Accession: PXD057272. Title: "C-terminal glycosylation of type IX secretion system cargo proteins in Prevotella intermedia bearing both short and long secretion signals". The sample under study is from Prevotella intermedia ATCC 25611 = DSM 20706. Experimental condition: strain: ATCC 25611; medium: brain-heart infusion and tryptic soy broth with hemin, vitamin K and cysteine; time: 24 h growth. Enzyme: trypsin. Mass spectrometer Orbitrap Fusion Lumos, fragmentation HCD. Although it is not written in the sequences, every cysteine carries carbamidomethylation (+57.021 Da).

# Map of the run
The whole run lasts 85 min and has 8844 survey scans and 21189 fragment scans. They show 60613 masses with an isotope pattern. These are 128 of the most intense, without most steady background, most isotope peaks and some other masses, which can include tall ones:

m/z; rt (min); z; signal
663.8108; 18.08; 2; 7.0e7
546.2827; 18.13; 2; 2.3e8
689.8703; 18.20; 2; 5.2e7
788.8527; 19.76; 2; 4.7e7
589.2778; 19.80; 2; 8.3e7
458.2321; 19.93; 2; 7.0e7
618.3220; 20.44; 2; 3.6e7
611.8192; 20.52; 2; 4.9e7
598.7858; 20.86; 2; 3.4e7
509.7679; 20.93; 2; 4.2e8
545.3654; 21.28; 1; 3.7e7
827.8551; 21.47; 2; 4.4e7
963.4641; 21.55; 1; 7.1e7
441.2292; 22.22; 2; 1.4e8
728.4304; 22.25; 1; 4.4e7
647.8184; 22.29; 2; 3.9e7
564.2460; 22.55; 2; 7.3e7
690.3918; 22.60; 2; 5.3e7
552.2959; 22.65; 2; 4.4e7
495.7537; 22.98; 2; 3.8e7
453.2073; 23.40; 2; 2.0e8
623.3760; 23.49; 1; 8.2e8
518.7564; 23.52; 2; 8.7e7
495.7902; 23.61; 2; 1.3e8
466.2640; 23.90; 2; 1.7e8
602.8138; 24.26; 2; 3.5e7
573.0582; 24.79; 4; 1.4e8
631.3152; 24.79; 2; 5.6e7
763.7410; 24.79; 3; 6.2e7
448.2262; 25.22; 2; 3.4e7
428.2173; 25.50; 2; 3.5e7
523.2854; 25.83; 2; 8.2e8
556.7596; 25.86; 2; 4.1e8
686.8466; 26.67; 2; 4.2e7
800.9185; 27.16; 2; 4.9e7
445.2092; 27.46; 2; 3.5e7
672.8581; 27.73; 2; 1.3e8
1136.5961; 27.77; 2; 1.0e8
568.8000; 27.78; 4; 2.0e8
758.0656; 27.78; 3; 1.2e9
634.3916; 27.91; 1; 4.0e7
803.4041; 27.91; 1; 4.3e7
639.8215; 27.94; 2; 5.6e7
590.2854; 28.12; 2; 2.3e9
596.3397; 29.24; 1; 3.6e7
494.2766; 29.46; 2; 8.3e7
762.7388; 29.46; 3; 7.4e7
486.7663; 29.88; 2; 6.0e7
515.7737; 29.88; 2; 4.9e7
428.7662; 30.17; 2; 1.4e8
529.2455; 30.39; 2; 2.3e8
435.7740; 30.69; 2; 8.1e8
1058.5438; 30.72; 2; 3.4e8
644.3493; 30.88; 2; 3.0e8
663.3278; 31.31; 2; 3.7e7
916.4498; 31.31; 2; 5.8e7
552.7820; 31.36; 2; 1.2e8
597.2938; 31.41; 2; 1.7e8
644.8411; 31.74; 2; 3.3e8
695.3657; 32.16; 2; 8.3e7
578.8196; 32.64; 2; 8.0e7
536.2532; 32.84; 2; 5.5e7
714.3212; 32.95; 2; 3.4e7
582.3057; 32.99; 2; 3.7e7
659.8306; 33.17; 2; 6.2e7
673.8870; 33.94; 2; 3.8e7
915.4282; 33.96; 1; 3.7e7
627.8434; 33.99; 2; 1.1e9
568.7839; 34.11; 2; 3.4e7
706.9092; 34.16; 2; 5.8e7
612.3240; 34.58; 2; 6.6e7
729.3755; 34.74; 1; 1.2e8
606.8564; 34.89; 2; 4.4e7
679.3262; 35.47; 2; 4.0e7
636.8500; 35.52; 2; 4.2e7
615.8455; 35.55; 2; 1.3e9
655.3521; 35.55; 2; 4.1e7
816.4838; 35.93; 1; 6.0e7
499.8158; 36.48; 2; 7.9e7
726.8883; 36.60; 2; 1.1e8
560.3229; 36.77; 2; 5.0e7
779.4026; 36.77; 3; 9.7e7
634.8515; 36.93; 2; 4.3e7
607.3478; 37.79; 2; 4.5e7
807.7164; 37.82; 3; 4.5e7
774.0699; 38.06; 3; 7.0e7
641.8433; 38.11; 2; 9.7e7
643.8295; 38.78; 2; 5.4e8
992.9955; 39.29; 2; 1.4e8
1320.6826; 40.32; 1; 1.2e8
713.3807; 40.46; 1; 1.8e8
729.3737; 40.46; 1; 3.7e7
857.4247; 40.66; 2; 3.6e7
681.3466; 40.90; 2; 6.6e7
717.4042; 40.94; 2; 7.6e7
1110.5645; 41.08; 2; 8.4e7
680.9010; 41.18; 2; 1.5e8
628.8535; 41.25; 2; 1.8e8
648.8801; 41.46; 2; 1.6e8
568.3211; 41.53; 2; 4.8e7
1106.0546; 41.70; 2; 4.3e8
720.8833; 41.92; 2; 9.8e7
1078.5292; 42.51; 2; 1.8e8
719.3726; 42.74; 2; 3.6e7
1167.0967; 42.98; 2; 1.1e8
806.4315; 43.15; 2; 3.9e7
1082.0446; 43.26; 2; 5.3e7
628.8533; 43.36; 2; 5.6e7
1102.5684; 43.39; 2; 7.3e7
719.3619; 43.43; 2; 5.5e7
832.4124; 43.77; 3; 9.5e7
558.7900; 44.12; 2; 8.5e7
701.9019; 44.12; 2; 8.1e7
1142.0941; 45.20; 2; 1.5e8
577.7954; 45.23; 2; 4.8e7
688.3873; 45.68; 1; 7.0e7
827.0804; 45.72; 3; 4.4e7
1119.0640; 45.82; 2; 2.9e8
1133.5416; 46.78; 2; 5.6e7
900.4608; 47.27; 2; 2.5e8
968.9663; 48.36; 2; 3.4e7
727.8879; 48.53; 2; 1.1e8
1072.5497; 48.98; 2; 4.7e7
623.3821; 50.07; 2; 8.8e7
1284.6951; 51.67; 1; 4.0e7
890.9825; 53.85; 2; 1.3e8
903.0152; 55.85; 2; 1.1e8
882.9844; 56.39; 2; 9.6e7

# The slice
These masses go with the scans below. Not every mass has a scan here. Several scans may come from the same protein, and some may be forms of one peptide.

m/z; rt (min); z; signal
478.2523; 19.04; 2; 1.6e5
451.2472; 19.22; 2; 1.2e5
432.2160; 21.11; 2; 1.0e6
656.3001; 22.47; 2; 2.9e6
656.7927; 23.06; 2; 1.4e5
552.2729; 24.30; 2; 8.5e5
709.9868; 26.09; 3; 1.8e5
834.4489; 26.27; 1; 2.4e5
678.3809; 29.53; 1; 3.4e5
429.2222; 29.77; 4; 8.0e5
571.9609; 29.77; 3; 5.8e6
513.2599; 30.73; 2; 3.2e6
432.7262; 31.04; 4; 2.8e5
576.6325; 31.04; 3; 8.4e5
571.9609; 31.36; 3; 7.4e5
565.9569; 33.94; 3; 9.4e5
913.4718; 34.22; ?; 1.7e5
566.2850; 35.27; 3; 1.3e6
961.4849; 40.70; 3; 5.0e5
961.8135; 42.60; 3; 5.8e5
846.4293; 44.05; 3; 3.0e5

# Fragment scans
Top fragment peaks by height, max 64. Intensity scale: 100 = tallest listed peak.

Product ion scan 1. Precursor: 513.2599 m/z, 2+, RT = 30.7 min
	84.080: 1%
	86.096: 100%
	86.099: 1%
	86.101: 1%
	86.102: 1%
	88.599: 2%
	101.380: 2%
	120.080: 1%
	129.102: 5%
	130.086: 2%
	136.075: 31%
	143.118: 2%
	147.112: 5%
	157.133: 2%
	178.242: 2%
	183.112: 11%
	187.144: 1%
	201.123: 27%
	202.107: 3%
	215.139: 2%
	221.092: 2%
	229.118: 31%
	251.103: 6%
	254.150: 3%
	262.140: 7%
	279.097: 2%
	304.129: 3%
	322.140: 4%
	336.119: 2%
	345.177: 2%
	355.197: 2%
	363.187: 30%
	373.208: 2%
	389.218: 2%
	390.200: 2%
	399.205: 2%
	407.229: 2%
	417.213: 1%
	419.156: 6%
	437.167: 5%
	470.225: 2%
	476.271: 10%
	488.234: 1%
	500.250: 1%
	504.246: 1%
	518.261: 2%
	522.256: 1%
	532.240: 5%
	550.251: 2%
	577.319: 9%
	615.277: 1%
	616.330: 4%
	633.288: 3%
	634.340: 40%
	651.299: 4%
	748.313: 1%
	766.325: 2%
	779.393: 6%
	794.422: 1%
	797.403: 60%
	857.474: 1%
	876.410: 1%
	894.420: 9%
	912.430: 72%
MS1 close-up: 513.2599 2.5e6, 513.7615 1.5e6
Peaks accounted for: 147.112 y1 +K, 262.140 y2 +D, 363.187 y3 +T, 476.271 y4 +I, 577.319 y5 +T, 634.340 y6 +G, 797.403 y7 +Y, 399.205 y7++, 912.430 y8 +D, 229.118 b2 +ID, 550.251 b5 +YGT, 129.102 y1-H2O, 130.086 y1-NH3, 345.177 y3-H2O, 616.330 y6-H2O, 779.393 y7-H2O, 390.200 y7-H2O++, 894.420 y8-H2O, 532.240 b5-H2O, 201.123 a2, 522.256 a5, 187.144 internal TI-CO, 215.139 internal TI, 221.092 internal YG, 251.103 internal DY-CO, 279.097 internal DY, 304.129 internal YGT-H2O, 322.140 internal YGT, 336.119 internal DYG, 373.208 internal GTIT, 437.167 internal DYGT, 84.080 imm K-NH3, 86.096 imm L/I, 136.075 imm Y
Best hit: IDYGTITDK [0.99]

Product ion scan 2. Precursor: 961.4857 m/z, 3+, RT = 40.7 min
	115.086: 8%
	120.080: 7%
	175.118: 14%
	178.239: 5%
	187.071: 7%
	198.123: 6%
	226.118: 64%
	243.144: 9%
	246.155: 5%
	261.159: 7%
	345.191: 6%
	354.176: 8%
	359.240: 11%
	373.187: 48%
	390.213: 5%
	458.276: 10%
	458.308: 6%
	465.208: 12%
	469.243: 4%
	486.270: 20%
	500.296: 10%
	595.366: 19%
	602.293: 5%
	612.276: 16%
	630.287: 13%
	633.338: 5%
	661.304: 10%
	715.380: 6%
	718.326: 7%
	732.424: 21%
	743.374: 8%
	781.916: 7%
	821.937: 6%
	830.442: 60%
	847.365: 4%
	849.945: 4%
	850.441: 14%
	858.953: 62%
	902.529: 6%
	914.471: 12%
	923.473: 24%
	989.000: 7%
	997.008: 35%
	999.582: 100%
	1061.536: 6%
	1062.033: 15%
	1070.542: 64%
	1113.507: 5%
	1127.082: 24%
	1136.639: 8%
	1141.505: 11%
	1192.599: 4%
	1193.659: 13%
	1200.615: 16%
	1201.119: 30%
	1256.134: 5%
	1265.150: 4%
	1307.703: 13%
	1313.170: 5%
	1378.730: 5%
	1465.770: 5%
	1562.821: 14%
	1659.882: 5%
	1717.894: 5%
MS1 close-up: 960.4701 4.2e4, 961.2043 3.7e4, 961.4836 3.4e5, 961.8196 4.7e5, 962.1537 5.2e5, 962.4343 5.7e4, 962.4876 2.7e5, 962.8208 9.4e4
Peaks accounted for: 175.118 y1 +R, 246.155 y2 +A, 359.240 y3 +L, 458.308 y4 +V, 595.366 y5 +H, 732.424 y6 +H, 902.529 y8 +GI, 999.582 y9 +P, 500.296 y9++, 1136.639 y10 +H, 1193.659 y11 +G, 1307.703 y12 +N, 1378.730 y13 +A, 1465.770 y14 +S, 1562.821 y15 +P, 781.916 y15++, 1659.882 y16 +P, 830.442 y16++, 858.953 y17++ +G, 923.473 y18++ +E, 997.008 y19++ +F, 1070.542 y20++ +F, 1127.082 y21++ +I, 1200.615 y22++ +F, 1313.170 y24++ +PQ, 187.071 b2 +EG, 630.287 b6, 743.374 b7 +I, 821.937 y16-NH3++, 849.945 y17-H2O++, 850.441 y17-NH3++, 914.471 y18-H2O++, 1061.536 y20-H2O++, 1062.033 y20-NH3++, 1256.134 y23-NH3++, 465.208 b5-H2O, 612.276 b6-H2O, 602.293 a6, 715.380 a7, 198.123 internal PQ-CO, 226.118 internal PQ, 261.159 internal FI, 354.176 internal GAPQ, 373.187 internal PQF, 486.270 internal PQFI, 633.338 internal PQFIF, 120.080 imm F, 1201.119 y22++ M+1
Best hit: EGAPQFIFFEGPPSANGHPGIHHVLAR [0.99]

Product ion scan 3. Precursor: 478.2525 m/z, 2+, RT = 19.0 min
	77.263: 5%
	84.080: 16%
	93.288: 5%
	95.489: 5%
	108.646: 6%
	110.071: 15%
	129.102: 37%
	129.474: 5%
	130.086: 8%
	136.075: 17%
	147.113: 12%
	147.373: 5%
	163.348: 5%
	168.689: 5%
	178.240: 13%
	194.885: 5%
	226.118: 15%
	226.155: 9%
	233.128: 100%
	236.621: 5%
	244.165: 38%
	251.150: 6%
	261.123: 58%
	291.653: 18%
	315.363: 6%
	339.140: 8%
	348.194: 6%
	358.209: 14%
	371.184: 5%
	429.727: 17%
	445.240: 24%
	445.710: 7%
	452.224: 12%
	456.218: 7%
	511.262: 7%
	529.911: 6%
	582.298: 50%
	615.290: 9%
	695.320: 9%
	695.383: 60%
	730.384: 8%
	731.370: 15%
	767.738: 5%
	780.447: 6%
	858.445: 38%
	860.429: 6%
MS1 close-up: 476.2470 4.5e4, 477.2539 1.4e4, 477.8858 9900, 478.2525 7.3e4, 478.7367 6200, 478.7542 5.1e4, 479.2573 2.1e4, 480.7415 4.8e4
Peaks accounted for: 147.113 y1 +K, 244.165 y2 +P, 358.209 y3 +N, 445.240 y4 +S, 582.298 y5 +H, 291.653 y5++, 695.383 y6 +L, 348.194 y6++, 858.445 y7 +Y, 429.727 y7++, 261.123 b2 +PY, 511.262 b4 +LH, 129.102 y1-H2O, 130.086 y1-NH3, 226.155 y2-H2O, 695.320 b6-NH3, 233.128 a2, 251.150 internal LH, 339.140 internal HSN, 452.224 internal LHSN, 84.080 imm K-NH3, 110.071 imm H, 136.075 imm Y
Best hit: PYLHSNPK [0.99]

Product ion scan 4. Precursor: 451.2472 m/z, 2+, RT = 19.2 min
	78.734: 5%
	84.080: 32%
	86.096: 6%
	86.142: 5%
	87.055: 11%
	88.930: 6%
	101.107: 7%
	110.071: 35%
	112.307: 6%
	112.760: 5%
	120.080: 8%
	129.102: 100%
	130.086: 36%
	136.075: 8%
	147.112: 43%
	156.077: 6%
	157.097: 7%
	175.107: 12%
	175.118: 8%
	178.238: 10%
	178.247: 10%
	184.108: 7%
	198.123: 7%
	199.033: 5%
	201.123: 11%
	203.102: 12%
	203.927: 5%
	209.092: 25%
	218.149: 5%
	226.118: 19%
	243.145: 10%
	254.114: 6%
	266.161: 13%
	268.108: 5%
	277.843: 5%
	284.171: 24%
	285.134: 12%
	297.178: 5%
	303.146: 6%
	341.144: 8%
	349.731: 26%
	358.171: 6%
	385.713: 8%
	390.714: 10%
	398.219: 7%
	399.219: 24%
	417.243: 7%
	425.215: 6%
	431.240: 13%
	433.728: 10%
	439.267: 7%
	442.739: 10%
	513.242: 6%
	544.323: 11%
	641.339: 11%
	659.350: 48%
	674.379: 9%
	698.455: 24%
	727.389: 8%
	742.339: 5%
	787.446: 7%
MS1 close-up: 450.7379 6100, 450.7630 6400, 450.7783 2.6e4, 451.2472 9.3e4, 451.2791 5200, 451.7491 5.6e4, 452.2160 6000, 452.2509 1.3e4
Peaks accounted for: 147.112 y1 +K, 284.171 y2 +H, 431.240 y3 +F, 544.323 y4 +I, 659.350 y5 +D, 787.446 y6 +K, 243.145 b2 +NK, 358.171 b3 +D, 129.102 y1-H2O, 130.086 y1-NH3, 266.161 y2-H2O, 641.339 y5-H2O, 385.713 y6-NH3++, 226.118 b2-NH3, 341.144 b3-NH3, 87.055 a1, 398.219 internal IFH, 513.242 internal DIFH, 84.080 imm K-NH3, 86.096 imm L/I, 101.107 imm K, 110.071 imm H, 120.080 imm F
Best hit: NKDIFHK [0.99]

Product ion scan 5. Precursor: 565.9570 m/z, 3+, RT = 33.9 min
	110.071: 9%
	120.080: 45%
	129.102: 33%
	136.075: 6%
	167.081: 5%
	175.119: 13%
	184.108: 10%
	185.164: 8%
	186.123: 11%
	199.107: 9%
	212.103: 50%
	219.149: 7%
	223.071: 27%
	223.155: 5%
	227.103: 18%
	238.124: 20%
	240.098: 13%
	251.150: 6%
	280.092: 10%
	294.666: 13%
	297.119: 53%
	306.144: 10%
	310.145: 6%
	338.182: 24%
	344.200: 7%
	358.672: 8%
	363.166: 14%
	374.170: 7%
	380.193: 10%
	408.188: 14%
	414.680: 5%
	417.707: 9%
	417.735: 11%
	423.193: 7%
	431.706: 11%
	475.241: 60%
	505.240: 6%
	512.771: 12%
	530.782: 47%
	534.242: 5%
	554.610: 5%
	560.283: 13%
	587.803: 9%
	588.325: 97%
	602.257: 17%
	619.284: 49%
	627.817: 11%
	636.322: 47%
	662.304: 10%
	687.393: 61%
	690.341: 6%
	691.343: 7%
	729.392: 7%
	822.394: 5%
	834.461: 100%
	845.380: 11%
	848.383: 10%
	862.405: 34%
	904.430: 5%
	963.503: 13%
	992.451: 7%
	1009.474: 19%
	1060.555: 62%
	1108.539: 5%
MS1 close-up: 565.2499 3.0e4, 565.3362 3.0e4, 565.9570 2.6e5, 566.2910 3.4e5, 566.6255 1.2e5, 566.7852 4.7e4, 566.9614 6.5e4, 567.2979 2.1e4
Peaks accounted for: 175.119 y1 +R, 338.182 y2 +Y, 475.241 y3 +H, 238.124 y3++, 588.325 y4 +L, 294.666 y4++, 687.393 y5 +V, 344.200 y5++, 834.461 y6 +F, 417.735 y6++, 963.503 y7 +E, 1060.555 y8 +P, 530.782 y8++, 587.803 y9++ +N, 240.098 b2 +QE(-18.01), 297.119 b3 +G, 862.405 b8, 431.706 b8++, 1009.474 b9 +F, 505.240 b9++, 1108.539 b10 +V, 627.817 y10-NH3++, 223.071 b2-NH3, 280.092 b3-NH3, 408.188 b4-NH3, 619.284 b6-NH3, 310.145 b6-NH3++, 358.672 b7-NH3++, 845.380 b8-NH3, 423.193 b8-NH3++, 992.451 b9-NH3, 212.103 a2, 560.283 p-NH3+++, 186.123 internal GK, 199.107 internal PE-CO, 223.155 internal LH-CO, 227.103 internal PE, 251.150 internal LH, 374.170 internal PEF, 110.071 imm H, 120.080 imm F, 136.075 imm Y
Best hit: QE(-18.01)GKPNPEFVLHYR [0.90]

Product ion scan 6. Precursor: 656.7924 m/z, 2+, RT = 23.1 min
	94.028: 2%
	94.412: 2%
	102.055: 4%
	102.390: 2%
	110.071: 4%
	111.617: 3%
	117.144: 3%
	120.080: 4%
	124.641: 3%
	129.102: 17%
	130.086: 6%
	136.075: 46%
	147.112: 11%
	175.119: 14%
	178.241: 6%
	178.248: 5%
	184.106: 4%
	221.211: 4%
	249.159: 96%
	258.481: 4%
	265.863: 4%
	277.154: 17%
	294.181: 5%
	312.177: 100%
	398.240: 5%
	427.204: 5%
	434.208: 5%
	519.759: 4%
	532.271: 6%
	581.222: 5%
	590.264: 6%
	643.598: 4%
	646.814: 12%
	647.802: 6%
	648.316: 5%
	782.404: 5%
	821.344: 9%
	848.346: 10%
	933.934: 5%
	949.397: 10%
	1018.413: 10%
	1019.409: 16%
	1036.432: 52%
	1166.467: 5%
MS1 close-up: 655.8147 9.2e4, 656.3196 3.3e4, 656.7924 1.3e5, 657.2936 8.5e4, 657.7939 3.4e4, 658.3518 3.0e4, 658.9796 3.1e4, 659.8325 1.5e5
Peaks accounted for: 175.119 y1 +R, 312.177 y2 +H, 427.204 y3 +N(+0.98), 590.264 y4 +Y, 848.346 y6 +EE, 949.397 y7 +T, 1036.432 y8 +S, 277.154 b2 +YI, 1018.413 y8-H2O, 1019.409 y8-NH3, 249.159 a2, 102.055 imm E, 110.071 imm H, 136.075 imm Y
Best hit: YISTEEYN(+0.98)HR [0.99]

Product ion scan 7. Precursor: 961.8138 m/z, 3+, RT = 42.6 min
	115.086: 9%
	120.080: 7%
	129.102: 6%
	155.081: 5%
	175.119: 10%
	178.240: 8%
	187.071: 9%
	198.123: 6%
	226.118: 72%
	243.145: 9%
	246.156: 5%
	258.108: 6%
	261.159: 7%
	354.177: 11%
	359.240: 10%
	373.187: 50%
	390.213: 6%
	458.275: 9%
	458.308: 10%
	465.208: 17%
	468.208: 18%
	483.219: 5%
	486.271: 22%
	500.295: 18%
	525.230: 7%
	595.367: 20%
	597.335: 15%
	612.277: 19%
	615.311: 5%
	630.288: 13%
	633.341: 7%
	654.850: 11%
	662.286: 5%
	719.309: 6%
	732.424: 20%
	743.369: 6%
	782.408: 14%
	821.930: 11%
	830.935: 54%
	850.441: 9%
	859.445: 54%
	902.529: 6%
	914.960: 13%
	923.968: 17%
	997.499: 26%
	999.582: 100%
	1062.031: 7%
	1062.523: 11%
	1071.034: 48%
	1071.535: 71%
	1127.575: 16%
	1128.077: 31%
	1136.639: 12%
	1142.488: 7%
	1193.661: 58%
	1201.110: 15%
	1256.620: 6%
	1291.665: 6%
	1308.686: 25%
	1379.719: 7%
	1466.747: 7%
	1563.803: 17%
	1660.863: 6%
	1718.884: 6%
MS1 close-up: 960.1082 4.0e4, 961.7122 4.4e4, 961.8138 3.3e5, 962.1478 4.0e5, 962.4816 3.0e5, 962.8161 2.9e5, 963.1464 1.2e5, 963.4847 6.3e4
Relative to scan 2, this peptide measures about 0.98 Da heavier. Shared peaks include that scan's y4, y5, y6, y8, y9, y9++, y10 and y11. Moved by the same mass, divided by the ion's charge: that scan's y12 to 1308.686, y13 to 1379.719, y14 to 1466.747, y15 to 1563.803, y15++ to 782.408.
Peaks accounted for: 175.119 y1 +R, 246.156 y2 +A, 359.240 y3 +L, 458.308 y4 +V, 595.367 y5 +H, 732.424 y6 +H, 902.529 y8 +GI, 999.582 y9 +P, 500.295 y9++, 1136.639 y10 +H, 1193.661 y11 +G, 597.335 y11++, 1308.686 y12 +N(+0.98), 654.850 y12++, 1379.719 y13 +A, 1466.747 y14 +S, 1563.803 y15 +P, 782.408 y15++, 1660.863 y16 +P, 830.935 y16++, 859.445 y17++ +G, 923.968 y18++ +E, 997.499 y19++ +F, 1071.034 y20++ +F, 1127.575 y21++ +I, 1201.110 y22++ +F, 187.071 b2 +EG, 258.108 b3 +A, 483.219 b5 +PQ, 630.288 b6 +F, 743.369 b7 +I, 1291.665 y12-NH3, 821.930 y16-H2O++, 850.441 y17-H2O++, 914.960 y18-H2O++, 1062.031 y20-H2O++, 1062.523 y20-NH3++, 1256.620 y23-NH3++, 465.208 b5-H2O, 612.277 b6-H2O, 155.081 internal GP, 198.123 internal PQ-CO, 226.118 internal PQ, 261.159 internal FI, 354.177 internal GAPQ, 373.187 internal PQF, 468.208 internal PPSAN(+0.98), 486.271 internal PQFI, 525.230 internal PPSAN(+0.98)G, 633.341 internal PQFIF, 120.080 imm F, 1071.535 y20++ M+1, 1128.077 y21++ M+1
Best hit: EGAPQFIFFEGPPSAN(+0.98)GHPGIHHVLAR [0.99]

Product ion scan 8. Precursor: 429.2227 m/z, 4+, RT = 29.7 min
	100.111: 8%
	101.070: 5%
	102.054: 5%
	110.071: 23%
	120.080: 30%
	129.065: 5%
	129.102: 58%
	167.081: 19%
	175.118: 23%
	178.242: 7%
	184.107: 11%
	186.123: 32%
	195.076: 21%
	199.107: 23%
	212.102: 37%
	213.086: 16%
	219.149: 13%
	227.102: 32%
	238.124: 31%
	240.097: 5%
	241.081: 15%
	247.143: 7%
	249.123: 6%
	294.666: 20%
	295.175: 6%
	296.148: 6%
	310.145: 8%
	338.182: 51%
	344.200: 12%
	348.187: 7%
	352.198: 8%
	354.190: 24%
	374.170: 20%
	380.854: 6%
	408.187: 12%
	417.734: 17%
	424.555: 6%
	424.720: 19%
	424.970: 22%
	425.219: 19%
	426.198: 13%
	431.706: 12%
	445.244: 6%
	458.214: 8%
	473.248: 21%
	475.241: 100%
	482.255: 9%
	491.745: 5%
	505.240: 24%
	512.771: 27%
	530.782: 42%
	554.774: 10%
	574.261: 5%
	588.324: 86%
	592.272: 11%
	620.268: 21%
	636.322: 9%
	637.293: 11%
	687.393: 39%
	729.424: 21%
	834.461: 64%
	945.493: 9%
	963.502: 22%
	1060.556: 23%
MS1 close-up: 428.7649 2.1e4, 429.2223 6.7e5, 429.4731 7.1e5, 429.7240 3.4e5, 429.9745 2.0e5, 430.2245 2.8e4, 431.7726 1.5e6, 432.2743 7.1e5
Compared with scan 5, the neutral mass is about 18.01 Da heavier. The peaks in common include scan 5's y4++, y5, y5++, y6, y6++, y7, y8 and y8++.
Peaks accounted for: 175.118 y1 +R, 338.182 y2 +Y, 475.241 y3 +H, 238.124 y3++, 588.324 y4 +L, 294.666 y4++, 687.393 y5 +V, 344.200 y5++, 834.461 y6 +F, 417.734 y6++, 963.502 y7 +E, 482.255 y7++, 1060.556 y8 +P, 530.782 y8++, 354.190 y8+++, 424.555 y10+++ +PN, 458.214 y3-NH3, 945.493 y7-H2O, 473.248 y7-H2O++, 240.097 b2-H2O, 241.081 b2-NH3, 426.198 b4-NH3, 637.293 b6-NH3, 431.706 b8-H2O++, 505.240 b9-H2O++, 554.774 b10-H2O++, 101.070 a1, 424.720 p-H2O++++, 424.970 p-NH3++++, 184.107 internal PN-CO, 186.123 internal GK, 199.107 internal PE-CO, 212.102 internal PN, 219.149 internal FV-CO, 227.102 internal PE, 247.143 internal FV, 374.170 internal PEF, 102.054 imm E, 110.071 imm H, 120.080 imm F, 425.219 p-NH3++++ M+1
Best hit: QEGKPNPEFVLHYR [0.99]

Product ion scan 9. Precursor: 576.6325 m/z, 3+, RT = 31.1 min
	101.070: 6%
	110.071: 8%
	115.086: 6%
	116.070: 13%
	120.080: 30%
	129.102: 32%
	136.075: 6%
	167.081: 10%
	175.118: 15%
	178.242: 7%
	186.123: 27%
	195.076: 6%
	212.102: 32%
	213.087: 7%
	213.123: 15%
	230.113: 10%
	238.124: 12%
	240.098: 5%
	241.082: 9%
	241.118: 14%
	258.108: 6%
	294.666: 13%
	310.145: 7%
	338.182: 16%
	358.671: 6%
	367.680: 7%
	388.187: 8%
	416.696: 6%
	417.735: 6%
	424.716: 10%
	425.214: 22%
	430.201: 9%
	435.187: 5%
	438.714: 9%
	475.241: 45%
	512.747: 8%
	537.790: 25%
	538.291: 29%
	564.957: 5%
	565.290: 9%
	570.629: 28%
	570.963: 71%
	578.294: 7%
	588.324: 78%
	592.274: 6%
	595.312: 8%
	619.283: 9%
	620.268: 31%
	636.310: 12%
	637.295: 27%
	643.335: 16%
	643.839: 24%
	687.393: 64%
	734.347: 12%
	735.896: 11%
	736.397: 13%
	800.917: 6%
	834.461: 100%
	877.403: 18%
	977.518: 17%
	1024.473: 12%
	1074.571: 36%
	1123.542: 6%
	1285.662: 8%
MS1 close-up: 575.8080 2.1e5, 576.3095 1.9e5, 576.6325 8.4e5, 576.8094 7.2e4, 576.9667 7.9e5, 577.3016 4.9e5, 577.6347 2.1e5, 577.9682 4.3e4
Compared with scan 8, the neutral mass is about 14.01 Da heavier. The peaks in common include that scan's y2, y3, y3++, y4, y4++, y5, y6 and y6++. Shifted by that mass, divided by the ion's charge: scan 8's y7 to 977.518, y8 to 1074.571, y8++ to 537.790.
Peaks accounted for: 175.118 y1 +R, 338.182 y2 +Y, 475.241 y3 +H, 238.124 y3++, 588.324 y4 +L, 294.666 y4++, 687.393 y5 +V, 834.461 y6 +F, 417.735 y6++, 977.518 y7 +E(+14.02), 1074.571 y8 +P, 537.790 y8++, 1285.662 y10 +PN, 643.335 y10++, 735.896 y12++ +GK, 258.108 b2 +QE, 240.098 b2-H2O, 241.082 b2-NH3, 425.214 b4-H2O, 636.310 b6-H2O, 637.295 b6-NH3, 734.347 b7-NH3, 367.680 b7-NH3++, 877.403 b8-NH3, 438.714 b8-H2O++, 1024.473 b9-NH3, 1123.542 b10-NH3, 101.070 a1, 230.113 a2, 570.629 p-H2O+++, 570.963 p-NH3+++, 186.123 internal GK, 212.102 internal PN, 213.123 internal PE(+14.02)-CO, 241.118 internal PE(+14.02), 388.187 internal PE(+14.02)F, 110.071 imm H, 120.080 imm F, 136.075 imm Y, 538.291 y8++ M+1, 643.839 y10++ M+1, 736.397 y12++ M+1
Best hit: QEGKPNPE(+14.02)FVLHYR [0.90]

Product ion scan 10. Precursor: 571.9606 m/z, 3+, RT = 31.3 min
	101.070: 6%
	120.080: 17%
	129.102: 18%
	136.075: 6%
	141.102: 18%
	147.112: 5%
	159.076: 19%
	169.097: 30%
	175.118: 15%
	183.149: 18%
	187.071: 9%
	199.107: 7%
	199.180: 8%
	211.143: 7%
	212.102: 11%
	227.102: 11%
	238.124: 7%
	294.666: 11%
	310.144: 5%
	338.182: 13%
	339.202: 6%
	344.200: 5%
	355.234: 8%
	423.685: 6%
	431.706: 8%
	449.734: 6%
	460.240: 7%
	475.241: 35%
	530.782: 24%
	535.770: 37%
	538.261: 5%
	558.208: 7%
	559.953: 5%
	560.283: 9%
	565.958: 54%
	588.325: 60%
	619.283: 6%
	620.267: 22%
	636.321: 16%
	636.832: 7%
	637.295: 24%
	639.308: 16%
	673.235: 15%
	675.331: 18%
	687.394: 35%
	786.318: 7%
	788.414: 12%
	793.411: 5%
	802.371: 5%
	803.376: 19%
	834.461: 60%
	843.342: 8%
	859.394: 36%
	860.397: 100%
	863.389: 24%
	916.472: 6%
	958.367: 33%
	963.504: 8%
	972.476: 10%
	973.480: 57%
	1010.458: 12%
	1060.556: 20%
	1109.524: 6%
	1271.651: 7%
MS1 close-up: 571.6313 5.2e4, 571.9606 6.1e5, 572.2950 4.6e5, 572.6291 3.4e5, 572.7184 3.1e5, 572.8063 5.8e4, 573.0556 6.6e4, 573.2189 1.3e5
Same neutral mass as scan 8, at another charge, but 2 min later. Shared peaks include that scan's y4, y4++, y5, y5++, y6, y7, y8 and y8++.
Peaks accounted for: 175.118 y1 +R, 338.182 y2 +Y, 475.241 y3 +H, 238.124 y3++, 588.325 y4 +L, 294.666 y4++, 687.394 y5 +V, 344.200 y5++, 834.461 y6 +F, 963.504 y7 +E, 1060.556 y8 +P, 530.782 y8++, 1271.651 y10 +PN, 793.411 y13++ +EGK, 637.295 b6-NH3, 863.389 b8-NH3, 431.706 b8-H2O++, 1010.458 b9-NH3, 1109.524 b10-NH3, 101.070 a1, 565.958 p-H2O+++, 159.076 internal EG-CO, 187.071 internal EG, 199.107 internal PE-CO, 212.102 internal PN, 227.102 internal PE, 120.080 imm F, 136.075 imm Y
Best hit: QEGKPNPEFVLHYR [0.99]
Likely interfering peptide: ILQLGGTPESK (2+), giving 147.112 y1, 355.234 b3, 460.240 y4, 675.331 y7, 788.414 y8, 916.472 y9

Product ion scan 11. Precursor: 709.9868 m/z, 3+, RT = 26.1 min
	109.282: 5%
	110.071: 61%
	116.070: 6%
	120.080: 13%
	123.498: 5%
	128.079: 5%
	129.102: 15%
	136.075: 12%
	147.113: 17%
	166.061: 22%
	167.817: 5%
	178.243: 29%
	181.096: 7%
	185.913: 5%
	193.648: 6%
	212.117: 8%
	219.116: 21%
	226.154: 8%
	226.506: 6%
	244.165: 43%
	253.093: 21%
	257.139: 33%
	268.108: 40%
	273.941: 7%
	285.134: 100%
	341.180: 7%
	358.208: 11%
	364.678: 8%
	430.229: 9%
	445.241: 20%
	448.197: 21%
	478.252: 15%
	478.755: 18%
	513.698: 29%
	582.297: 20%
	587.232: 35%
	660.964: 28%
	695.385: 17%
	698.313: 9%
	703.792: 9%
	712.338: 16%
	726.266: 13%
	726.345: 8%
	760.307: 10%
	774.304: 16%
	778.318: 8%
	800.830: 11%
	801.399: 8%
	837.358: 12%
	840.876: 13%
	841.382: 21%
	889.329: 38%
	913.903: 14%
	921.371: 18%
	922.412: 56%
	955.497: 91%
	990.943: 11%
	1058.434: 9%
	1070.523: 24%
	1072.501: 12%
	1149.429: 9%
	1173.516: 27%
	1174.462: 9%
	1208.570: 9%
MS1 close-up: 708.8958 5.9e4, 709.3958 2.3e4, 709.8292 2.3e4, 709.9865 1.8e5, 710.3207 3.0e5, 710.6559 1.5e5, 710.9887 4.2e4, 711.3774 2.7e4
Compared with scan 3, the neutral mass is about 1172.45 Da heavier. Recurring here: scan 3's y1, y2, y3, y4, y5 and y6.
Peaks accounted for: 147.113 y1 +K, 244.165 y2 +P, 358.208 y3 +N, 445.241 y4 +S, 582.297 y5 +H, 695.385 y6 +L, 955.497 y8 +PY, 478.252 y8++, 1070.523 y9 +D, 726.345 y12++ +TE(+14.02)H, 840.876 y14++ +DN, 922.412 y15++ +Y, 990.943 y16++ +H, 660.964 y16+++, 285.134 b2 +FH, 448.197 b3 +Y, 778.318 b6 +DNT, 921.371 b7 +E(+14.02), 1058.434 b8 +H, 587.232 b9++ +D, 129.102 y1-H2O, 226.154 y2-H2O, 341.180 y3-NH3, 913.903 y15-NH3++, 760.307 b6-H2O, 257.139 a2, 253.093 internal HD, 712.338 internal PYLHSN, 110.071 imm H, 120.080 imm F, 136.075 imm Y, 478.755 y8++ M+1, 841.382 y14++ M+1
Best hit: FHYDNTE(+14.02)HDPYLHSNPK [0.90]

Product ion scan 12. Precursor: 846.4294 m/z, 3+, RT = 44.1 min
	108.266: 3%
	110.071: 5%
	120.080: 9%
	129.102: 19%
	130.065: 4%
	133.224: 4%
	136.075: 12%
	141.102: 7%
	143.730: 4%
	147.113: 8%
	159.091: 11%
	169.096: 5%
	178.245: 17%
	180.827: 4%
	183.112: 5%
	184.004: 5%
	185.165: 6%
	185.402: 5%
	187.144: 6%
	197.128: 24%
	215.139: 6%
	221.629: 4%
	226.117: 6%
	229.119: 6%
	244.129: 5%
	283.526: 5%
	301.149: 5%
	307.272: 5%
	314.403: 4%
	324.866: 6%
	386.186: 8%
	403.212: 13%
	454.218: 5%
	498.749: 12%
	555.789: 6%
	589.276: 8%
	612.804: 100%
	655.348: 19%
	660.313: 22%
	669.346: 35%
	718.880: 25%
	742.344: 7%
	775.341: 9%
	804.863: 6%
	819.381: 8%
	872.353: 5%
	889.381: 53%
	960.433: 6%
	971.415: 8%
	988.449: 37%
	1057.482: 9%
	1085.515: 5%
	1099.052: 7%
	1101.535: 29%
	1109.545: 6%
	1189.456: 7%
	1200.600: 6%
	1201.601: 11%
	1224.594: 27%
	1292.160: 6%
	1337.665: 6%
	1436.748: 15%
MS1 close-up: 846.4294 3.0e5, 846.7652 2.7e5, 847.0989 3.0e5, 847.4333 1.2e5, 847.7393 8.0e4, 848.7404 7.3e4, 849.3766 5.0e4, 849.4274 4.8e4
Peaks accounted for: 403.212 y3 +PMR, 589.276 y5 +GE, 660.313 y6 +A, 775.341 y7 +D, 889.381 y8 +N, 988.449 y9 +V, 1101.535 y10 +L, 1200.600 y11 +V, 229.119 b2 +ID, 1224.594 b10, 612.804 b10++, 669.346 b11++ +I, 1436.748 b12 +V, 718.880 b12++, 386.186 y3-NH3, 872.353 y8-NH3, 110.071 imm H, 136.075 imm Y
Best hit: IDLHRPYVDDIVLVNDAGEPMR [0.90]

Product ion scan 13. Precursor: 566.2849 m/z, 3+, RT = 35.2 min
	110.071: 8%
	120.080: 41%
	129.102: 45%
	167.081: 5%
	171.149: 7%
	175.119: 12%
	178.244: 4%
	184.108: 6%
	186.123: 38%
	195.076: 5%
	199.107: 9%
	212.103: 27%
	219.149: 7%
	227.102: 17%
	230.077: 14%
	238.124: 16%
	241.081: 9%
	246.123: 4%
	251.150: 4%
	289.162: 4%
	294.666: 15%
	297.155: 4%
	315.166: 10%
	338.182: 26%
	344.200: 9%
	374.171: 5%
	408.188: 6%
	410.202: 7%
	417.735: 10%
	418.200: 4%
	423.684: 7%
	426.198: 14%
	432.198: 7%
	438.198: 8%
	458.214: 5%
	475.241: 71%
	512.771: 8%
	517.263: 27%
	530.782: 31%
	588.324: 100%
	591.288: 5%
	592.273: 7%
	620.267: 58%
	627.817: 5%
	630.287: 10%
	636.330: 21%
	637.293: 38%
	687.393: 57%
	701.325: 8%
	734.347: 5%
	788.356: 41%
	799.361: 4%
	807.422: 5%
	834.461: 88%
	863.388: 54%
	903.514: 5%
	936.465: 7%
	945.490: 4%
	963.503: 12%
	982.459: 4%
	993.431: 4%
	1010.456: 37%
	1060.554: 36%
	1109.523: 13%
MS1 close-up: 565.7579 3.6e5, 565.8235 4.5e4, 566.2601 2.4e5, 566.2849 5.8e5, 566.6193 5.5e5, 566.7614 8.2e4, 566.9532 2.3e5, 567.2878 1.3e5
Against scan 10, the neutral mass is about 17.03 Da lighter. Shared peaks include that scan's y4, y4++, y5, y5++, y6, y7, y8 and y8++.
Peaks accounted for: 175.119 y1 +R, 338.182 y2 +Y, 475.241 y3 +H, 238.124 y3++, 588.324 y4 +L, 294.666 y4++, 687.393 y5 +V, 344.200 y5++, 834.461 y6 +F, 417.735 y6++, 963.503 y7 +E, 1060.554 y8 +P, 530.782 y8++, 636.330 y10++ +PN, 241.081 b2 +(-17.03)-QE, 426.198 b4 +GK, 637.293 b6 +PN, 734.347 b7 +P, 863.388 b8 +E, 432.198 b8++, 1010.456 b9 +F, 1109.523 b10 +V, 458.214 y3-NH3, 945.490 y7-H2O, 627.817 y10-NH3++, 408.188 b4-H2O, 620.267 b6-NH3, 423.684 b8-NH3++, 993.431 b9-NH3, 982.459 a9, 184.108 internal PN-CO, 186.123 internal GK, 199.107 internal PE-CO, 212.103 internal PN, 227.102 internal PE, 251.150 internal LH, 297.155 internal EGK-H2O, 315.166 internal EGK, 374.171 internal PEF, 438.198 internal PNPE, 110.071 imm H, 120.080 imm F
Best hit: (-17.03)-QEGKPNPEFVLHYR [0.99]

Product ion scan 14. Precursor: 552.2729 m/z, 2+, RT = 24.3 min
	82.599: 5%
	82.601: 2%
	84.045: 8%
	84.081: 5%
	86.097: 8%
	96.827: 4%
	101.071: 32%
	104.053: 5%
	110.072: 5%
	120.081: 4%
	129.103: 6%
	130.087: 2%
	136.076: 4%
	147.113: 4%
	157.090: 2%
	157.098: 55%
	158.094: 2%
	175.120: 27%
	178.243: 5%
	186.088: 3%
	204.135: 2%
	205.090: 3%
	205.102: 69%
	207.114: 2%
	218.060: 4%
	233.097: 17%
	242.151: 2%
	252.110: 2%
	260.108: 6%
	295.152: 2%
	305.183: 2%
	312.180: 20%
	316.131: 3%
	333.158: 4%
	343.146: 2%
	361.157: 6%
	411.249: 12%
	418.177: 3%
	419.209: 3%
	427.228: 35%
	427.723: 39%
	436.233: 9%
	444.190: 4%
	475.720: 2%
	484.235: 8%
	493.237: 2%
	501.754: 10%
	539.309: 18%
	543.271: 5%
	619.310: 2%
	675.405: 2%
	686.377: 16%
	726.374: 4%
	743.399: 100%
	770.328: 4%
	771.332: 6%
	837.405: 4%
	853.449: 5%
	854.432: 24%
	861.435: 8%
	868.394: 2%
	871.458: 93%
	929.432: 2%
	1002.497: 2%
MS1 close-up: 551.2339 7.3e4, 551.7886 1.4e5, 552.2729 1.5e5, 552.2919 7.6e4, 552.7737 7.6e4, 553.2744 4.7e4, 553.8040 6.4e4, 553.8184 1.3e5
Peaks accounted for: 175.120 y1 +R, 312.180 y2 +H, 411.249 y3 +V, 539.309 y4 +Q, 686.377 y5 +F, 743.399 y6 +G, 871.458 y7 +Q, 436.233 y7++, 1002.497 y8 +M, 501.754 y8++, 233.097 b2 +TM, 361.157 b3 +Q, 418.177 b4 +G, 929.432 b8, 158.094 y1-NH3, 295.152 y2-NH3, 726.374 y6-NH3, 854.432 y7-NH3, 427.723 y7-NH3++, 493.237 y8-NH3++, 343.146 b3-H2O, 205.102 a2, 333.158 a3, 543.271 p-H2O++, 186.088 internal QG, 260.108 internal MQ, 84.045 imm Q-NH3, 101.071 imm Q, 104.053 imm M, 110.072 imm H, 120.081 imm F
Best hit: TMQGFQVHR [0.99]

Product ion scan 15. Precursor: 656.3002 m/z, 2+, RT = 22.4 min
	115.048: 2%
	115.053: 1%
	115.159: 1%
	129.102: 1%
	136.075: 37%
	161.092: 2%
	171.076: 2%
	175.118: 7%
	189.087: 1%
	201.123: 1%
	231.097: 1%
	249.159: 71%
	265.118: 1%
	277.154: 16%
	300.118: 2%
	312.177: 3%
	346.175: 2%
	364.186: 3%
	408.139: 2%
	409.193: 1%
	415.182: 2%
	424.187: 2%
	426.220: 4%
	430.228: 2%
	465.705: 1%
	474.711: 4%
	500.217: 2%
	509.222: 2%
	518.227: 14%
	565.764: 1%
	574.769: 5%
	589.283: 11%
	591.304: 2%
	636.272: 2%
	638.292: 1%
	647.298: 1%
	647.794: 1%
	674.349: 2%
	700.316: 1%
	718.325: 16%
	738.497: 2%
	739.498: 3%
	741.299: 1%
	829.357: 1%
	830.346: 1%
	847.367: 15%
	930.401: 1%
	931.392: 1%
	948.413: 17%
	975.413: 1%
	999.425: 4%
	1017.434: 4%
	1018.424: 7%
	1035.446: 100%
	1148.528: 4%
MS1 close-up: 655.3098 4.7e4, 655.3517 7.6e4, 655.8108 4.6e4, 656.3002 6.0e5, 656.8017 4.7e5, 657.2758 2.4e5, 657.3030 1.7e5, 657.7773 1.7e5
Relative to scan 6, this peptide measures about 0.98 Da lighter. Shared peaks include that scan's b2, y1 and y2. Moved by the same mass: that scan's y3 to 426.220, y4 to 589.283, y6 to 847.367, y7 to 948.413, y8 to 1035.446.
Peaks accounted for: 175.118 y1 +R, 312.177 y2 +H, 426.220 y3 +N, 589.283 y4 +Y, 718.325 y5 +E, 847.367 y6 +E, 424.187 y6++, 948.413 y7 +T, 474.711 y7++, 1035.446 y8 +S, 518.227 y8++, 1148.528 y9 +I, 574.769 y9++, 277.154 b2 +YI, 364.186 b3 +S, 409.193 y3-NH3, 700.316 y5-H2O, 829.357 y6-H2O, 830.346 y6-NH3, 415.182 y6-H2O++, 930.401 y7-H2O, 931.392 y7-NH3, 465.705 y7-H2O++, 1017.434 y8-H2O, 1018.424 y8-NH3, 509.222 y8-H2O++, 565.764 y9-H2O++, 346.175 b3-H2O, 249.159 a2, 647.298 p-H2O++, 161.092 internal ST-CO, 171.076 internal ST-H2O, 189.087 internal ST, 201.123 internal IS, 231.097 internal TE, 136.075 imm Y, 647.794 p-H2O++ M+1
Best hit: YISTEEYNHR [0.99]

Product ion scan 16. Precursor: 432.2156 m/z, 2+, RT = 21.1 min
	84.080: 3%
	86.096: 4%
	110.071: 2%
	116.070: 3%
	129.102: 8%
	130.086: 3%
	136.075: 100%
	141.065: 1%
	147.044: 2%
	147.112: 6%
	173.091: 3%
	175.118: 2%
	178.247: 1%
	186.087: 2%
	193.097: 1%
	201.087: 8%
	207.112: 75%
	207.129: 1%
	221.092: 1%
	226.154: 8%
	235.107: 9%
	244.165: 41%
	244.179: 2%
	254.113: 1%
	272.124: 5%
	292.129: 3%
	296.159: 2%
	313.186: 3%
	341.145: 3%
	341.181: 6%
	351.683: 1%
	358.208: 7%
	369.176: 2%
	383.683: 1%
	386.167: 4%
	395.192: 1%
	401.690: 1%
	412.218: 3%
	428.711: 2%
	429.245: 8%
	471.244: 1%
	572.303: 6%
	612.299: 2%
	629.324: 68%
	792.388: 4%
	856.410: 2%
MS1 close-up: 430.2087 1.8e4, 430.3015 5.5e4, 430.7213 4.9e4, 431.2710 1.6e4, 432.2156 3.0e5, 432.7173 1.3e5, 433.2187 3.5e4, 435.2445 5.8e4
Peaks accounted for: 147.112 y1 +K, 244.165 y2 +P, 358.208 y3 +N, 429.245 y4 +A, 572.303 y5 +E(+14.02), 629.324 y6 +G, 792.388 y7 +Y, 235.107 b2 +AY, 292.129 b3 +G, 129.102 y1-H2O, 130.086 y1-NH3, 226.154 y2-H2O, 341.181 y3-NH3, 412.218 y4-NH3, 612.299 y6-NH3, 207.112 a2, 173.091 internal GE(+14.02)-CO, 186.087 internal AN, 193.097 internal YG-CO, 201.087 internal GE(+14.02), 221.092 internal YG, 254.113 internal GE(+14.02)A-H2O, 272.124 internal GE(+14.02)A, 386.167 internal GE(+14.02)AN, 84.080 imm K-NH3, 136.075 imm Y
Best hit: AYGE(+14.02)ANPK [0.90]

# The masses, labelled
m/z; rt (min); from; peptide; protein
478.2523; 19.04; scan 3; PYLHSNPK; Dipeptidase (A0A2D3LHT9)
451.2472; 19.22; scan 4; NKDIFHK; ileS
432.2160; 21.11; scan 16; AYGE(+14.02)ANPK; Interpain A (A9J7N5)
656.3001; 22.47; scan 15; YISTEEYNHR; ileS
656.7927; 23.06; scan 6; YISTEEYN(+0.98)HR; ileS
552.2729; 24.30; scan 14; TMQGFQVHR; ileS
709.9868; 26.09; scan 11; FHYDNTE(+14.02)HDPYLHSNPK; Dipeptidase (A0A2D3LHT9)
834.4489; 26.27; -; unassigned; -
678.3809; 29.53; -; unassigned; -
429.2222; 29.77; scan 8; QEGKPNPEFVLHYR; Interpain A (A9J7N5)
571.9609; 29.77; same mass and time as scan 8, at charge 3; QEGKPNPEFVLHYR; Interpain A (A9J7N5)
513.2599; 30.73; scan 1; IDYGTITDK; Interpain A (A9J7N5)
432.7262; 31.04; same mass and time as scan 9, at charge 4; QEGKPNPE(+14.02)FVLHYR; Interpain A (A9J7N5)
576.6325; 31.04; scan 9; QEGKPNPE(+14.02)FVLHYR; Interpain A (A9J7N5)
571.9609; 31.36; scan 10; QEGKPNPEFVLHYR; Interpain A (A9J7N5)
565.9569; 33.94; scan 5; QE(-18.01)GKPNPEFVLHYR; Interpain A (A9J7N5)
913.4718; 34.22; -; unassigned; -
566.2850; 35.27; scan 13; (-17.03)-QEGKPNPEFVLHYR; Interpain A (A9J7N5)
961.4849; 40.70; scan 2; EGAPQFIFFEGPPSANGHPGIHHVLAR; ileS
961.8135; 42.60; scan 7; EGAPQFIFFEGPPSAN(+0.98)GHPGIHHVLAR; ileS
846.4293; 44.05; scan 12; IDLHRPYVDDIVLVNDAGEPMR; ileS

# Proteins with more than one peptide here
- Scans 1, 5, 8, 9, 10, 13 and 16: 3 peptides of Interpain A (pin0048, A9J7N5). These scans cover residues 676-683, 716-724 and 750-763 of its 868 residues.
- Scans 2, 4, 6, 7, 12, 14 and 15: 5 peptides of Isoleucine--tRNA ligase (ileS, A0A2M8TJS0). These scans cover residues 26-32, 38-64, 75-83, 117-126 and 645-666 of its 1222 residues.
- Scans 3 and 11: 2 peptides of Dipeptidase (CTM46_01190, A0A2D3LHT9). These scans cover residues 296-312 of its 479 residues.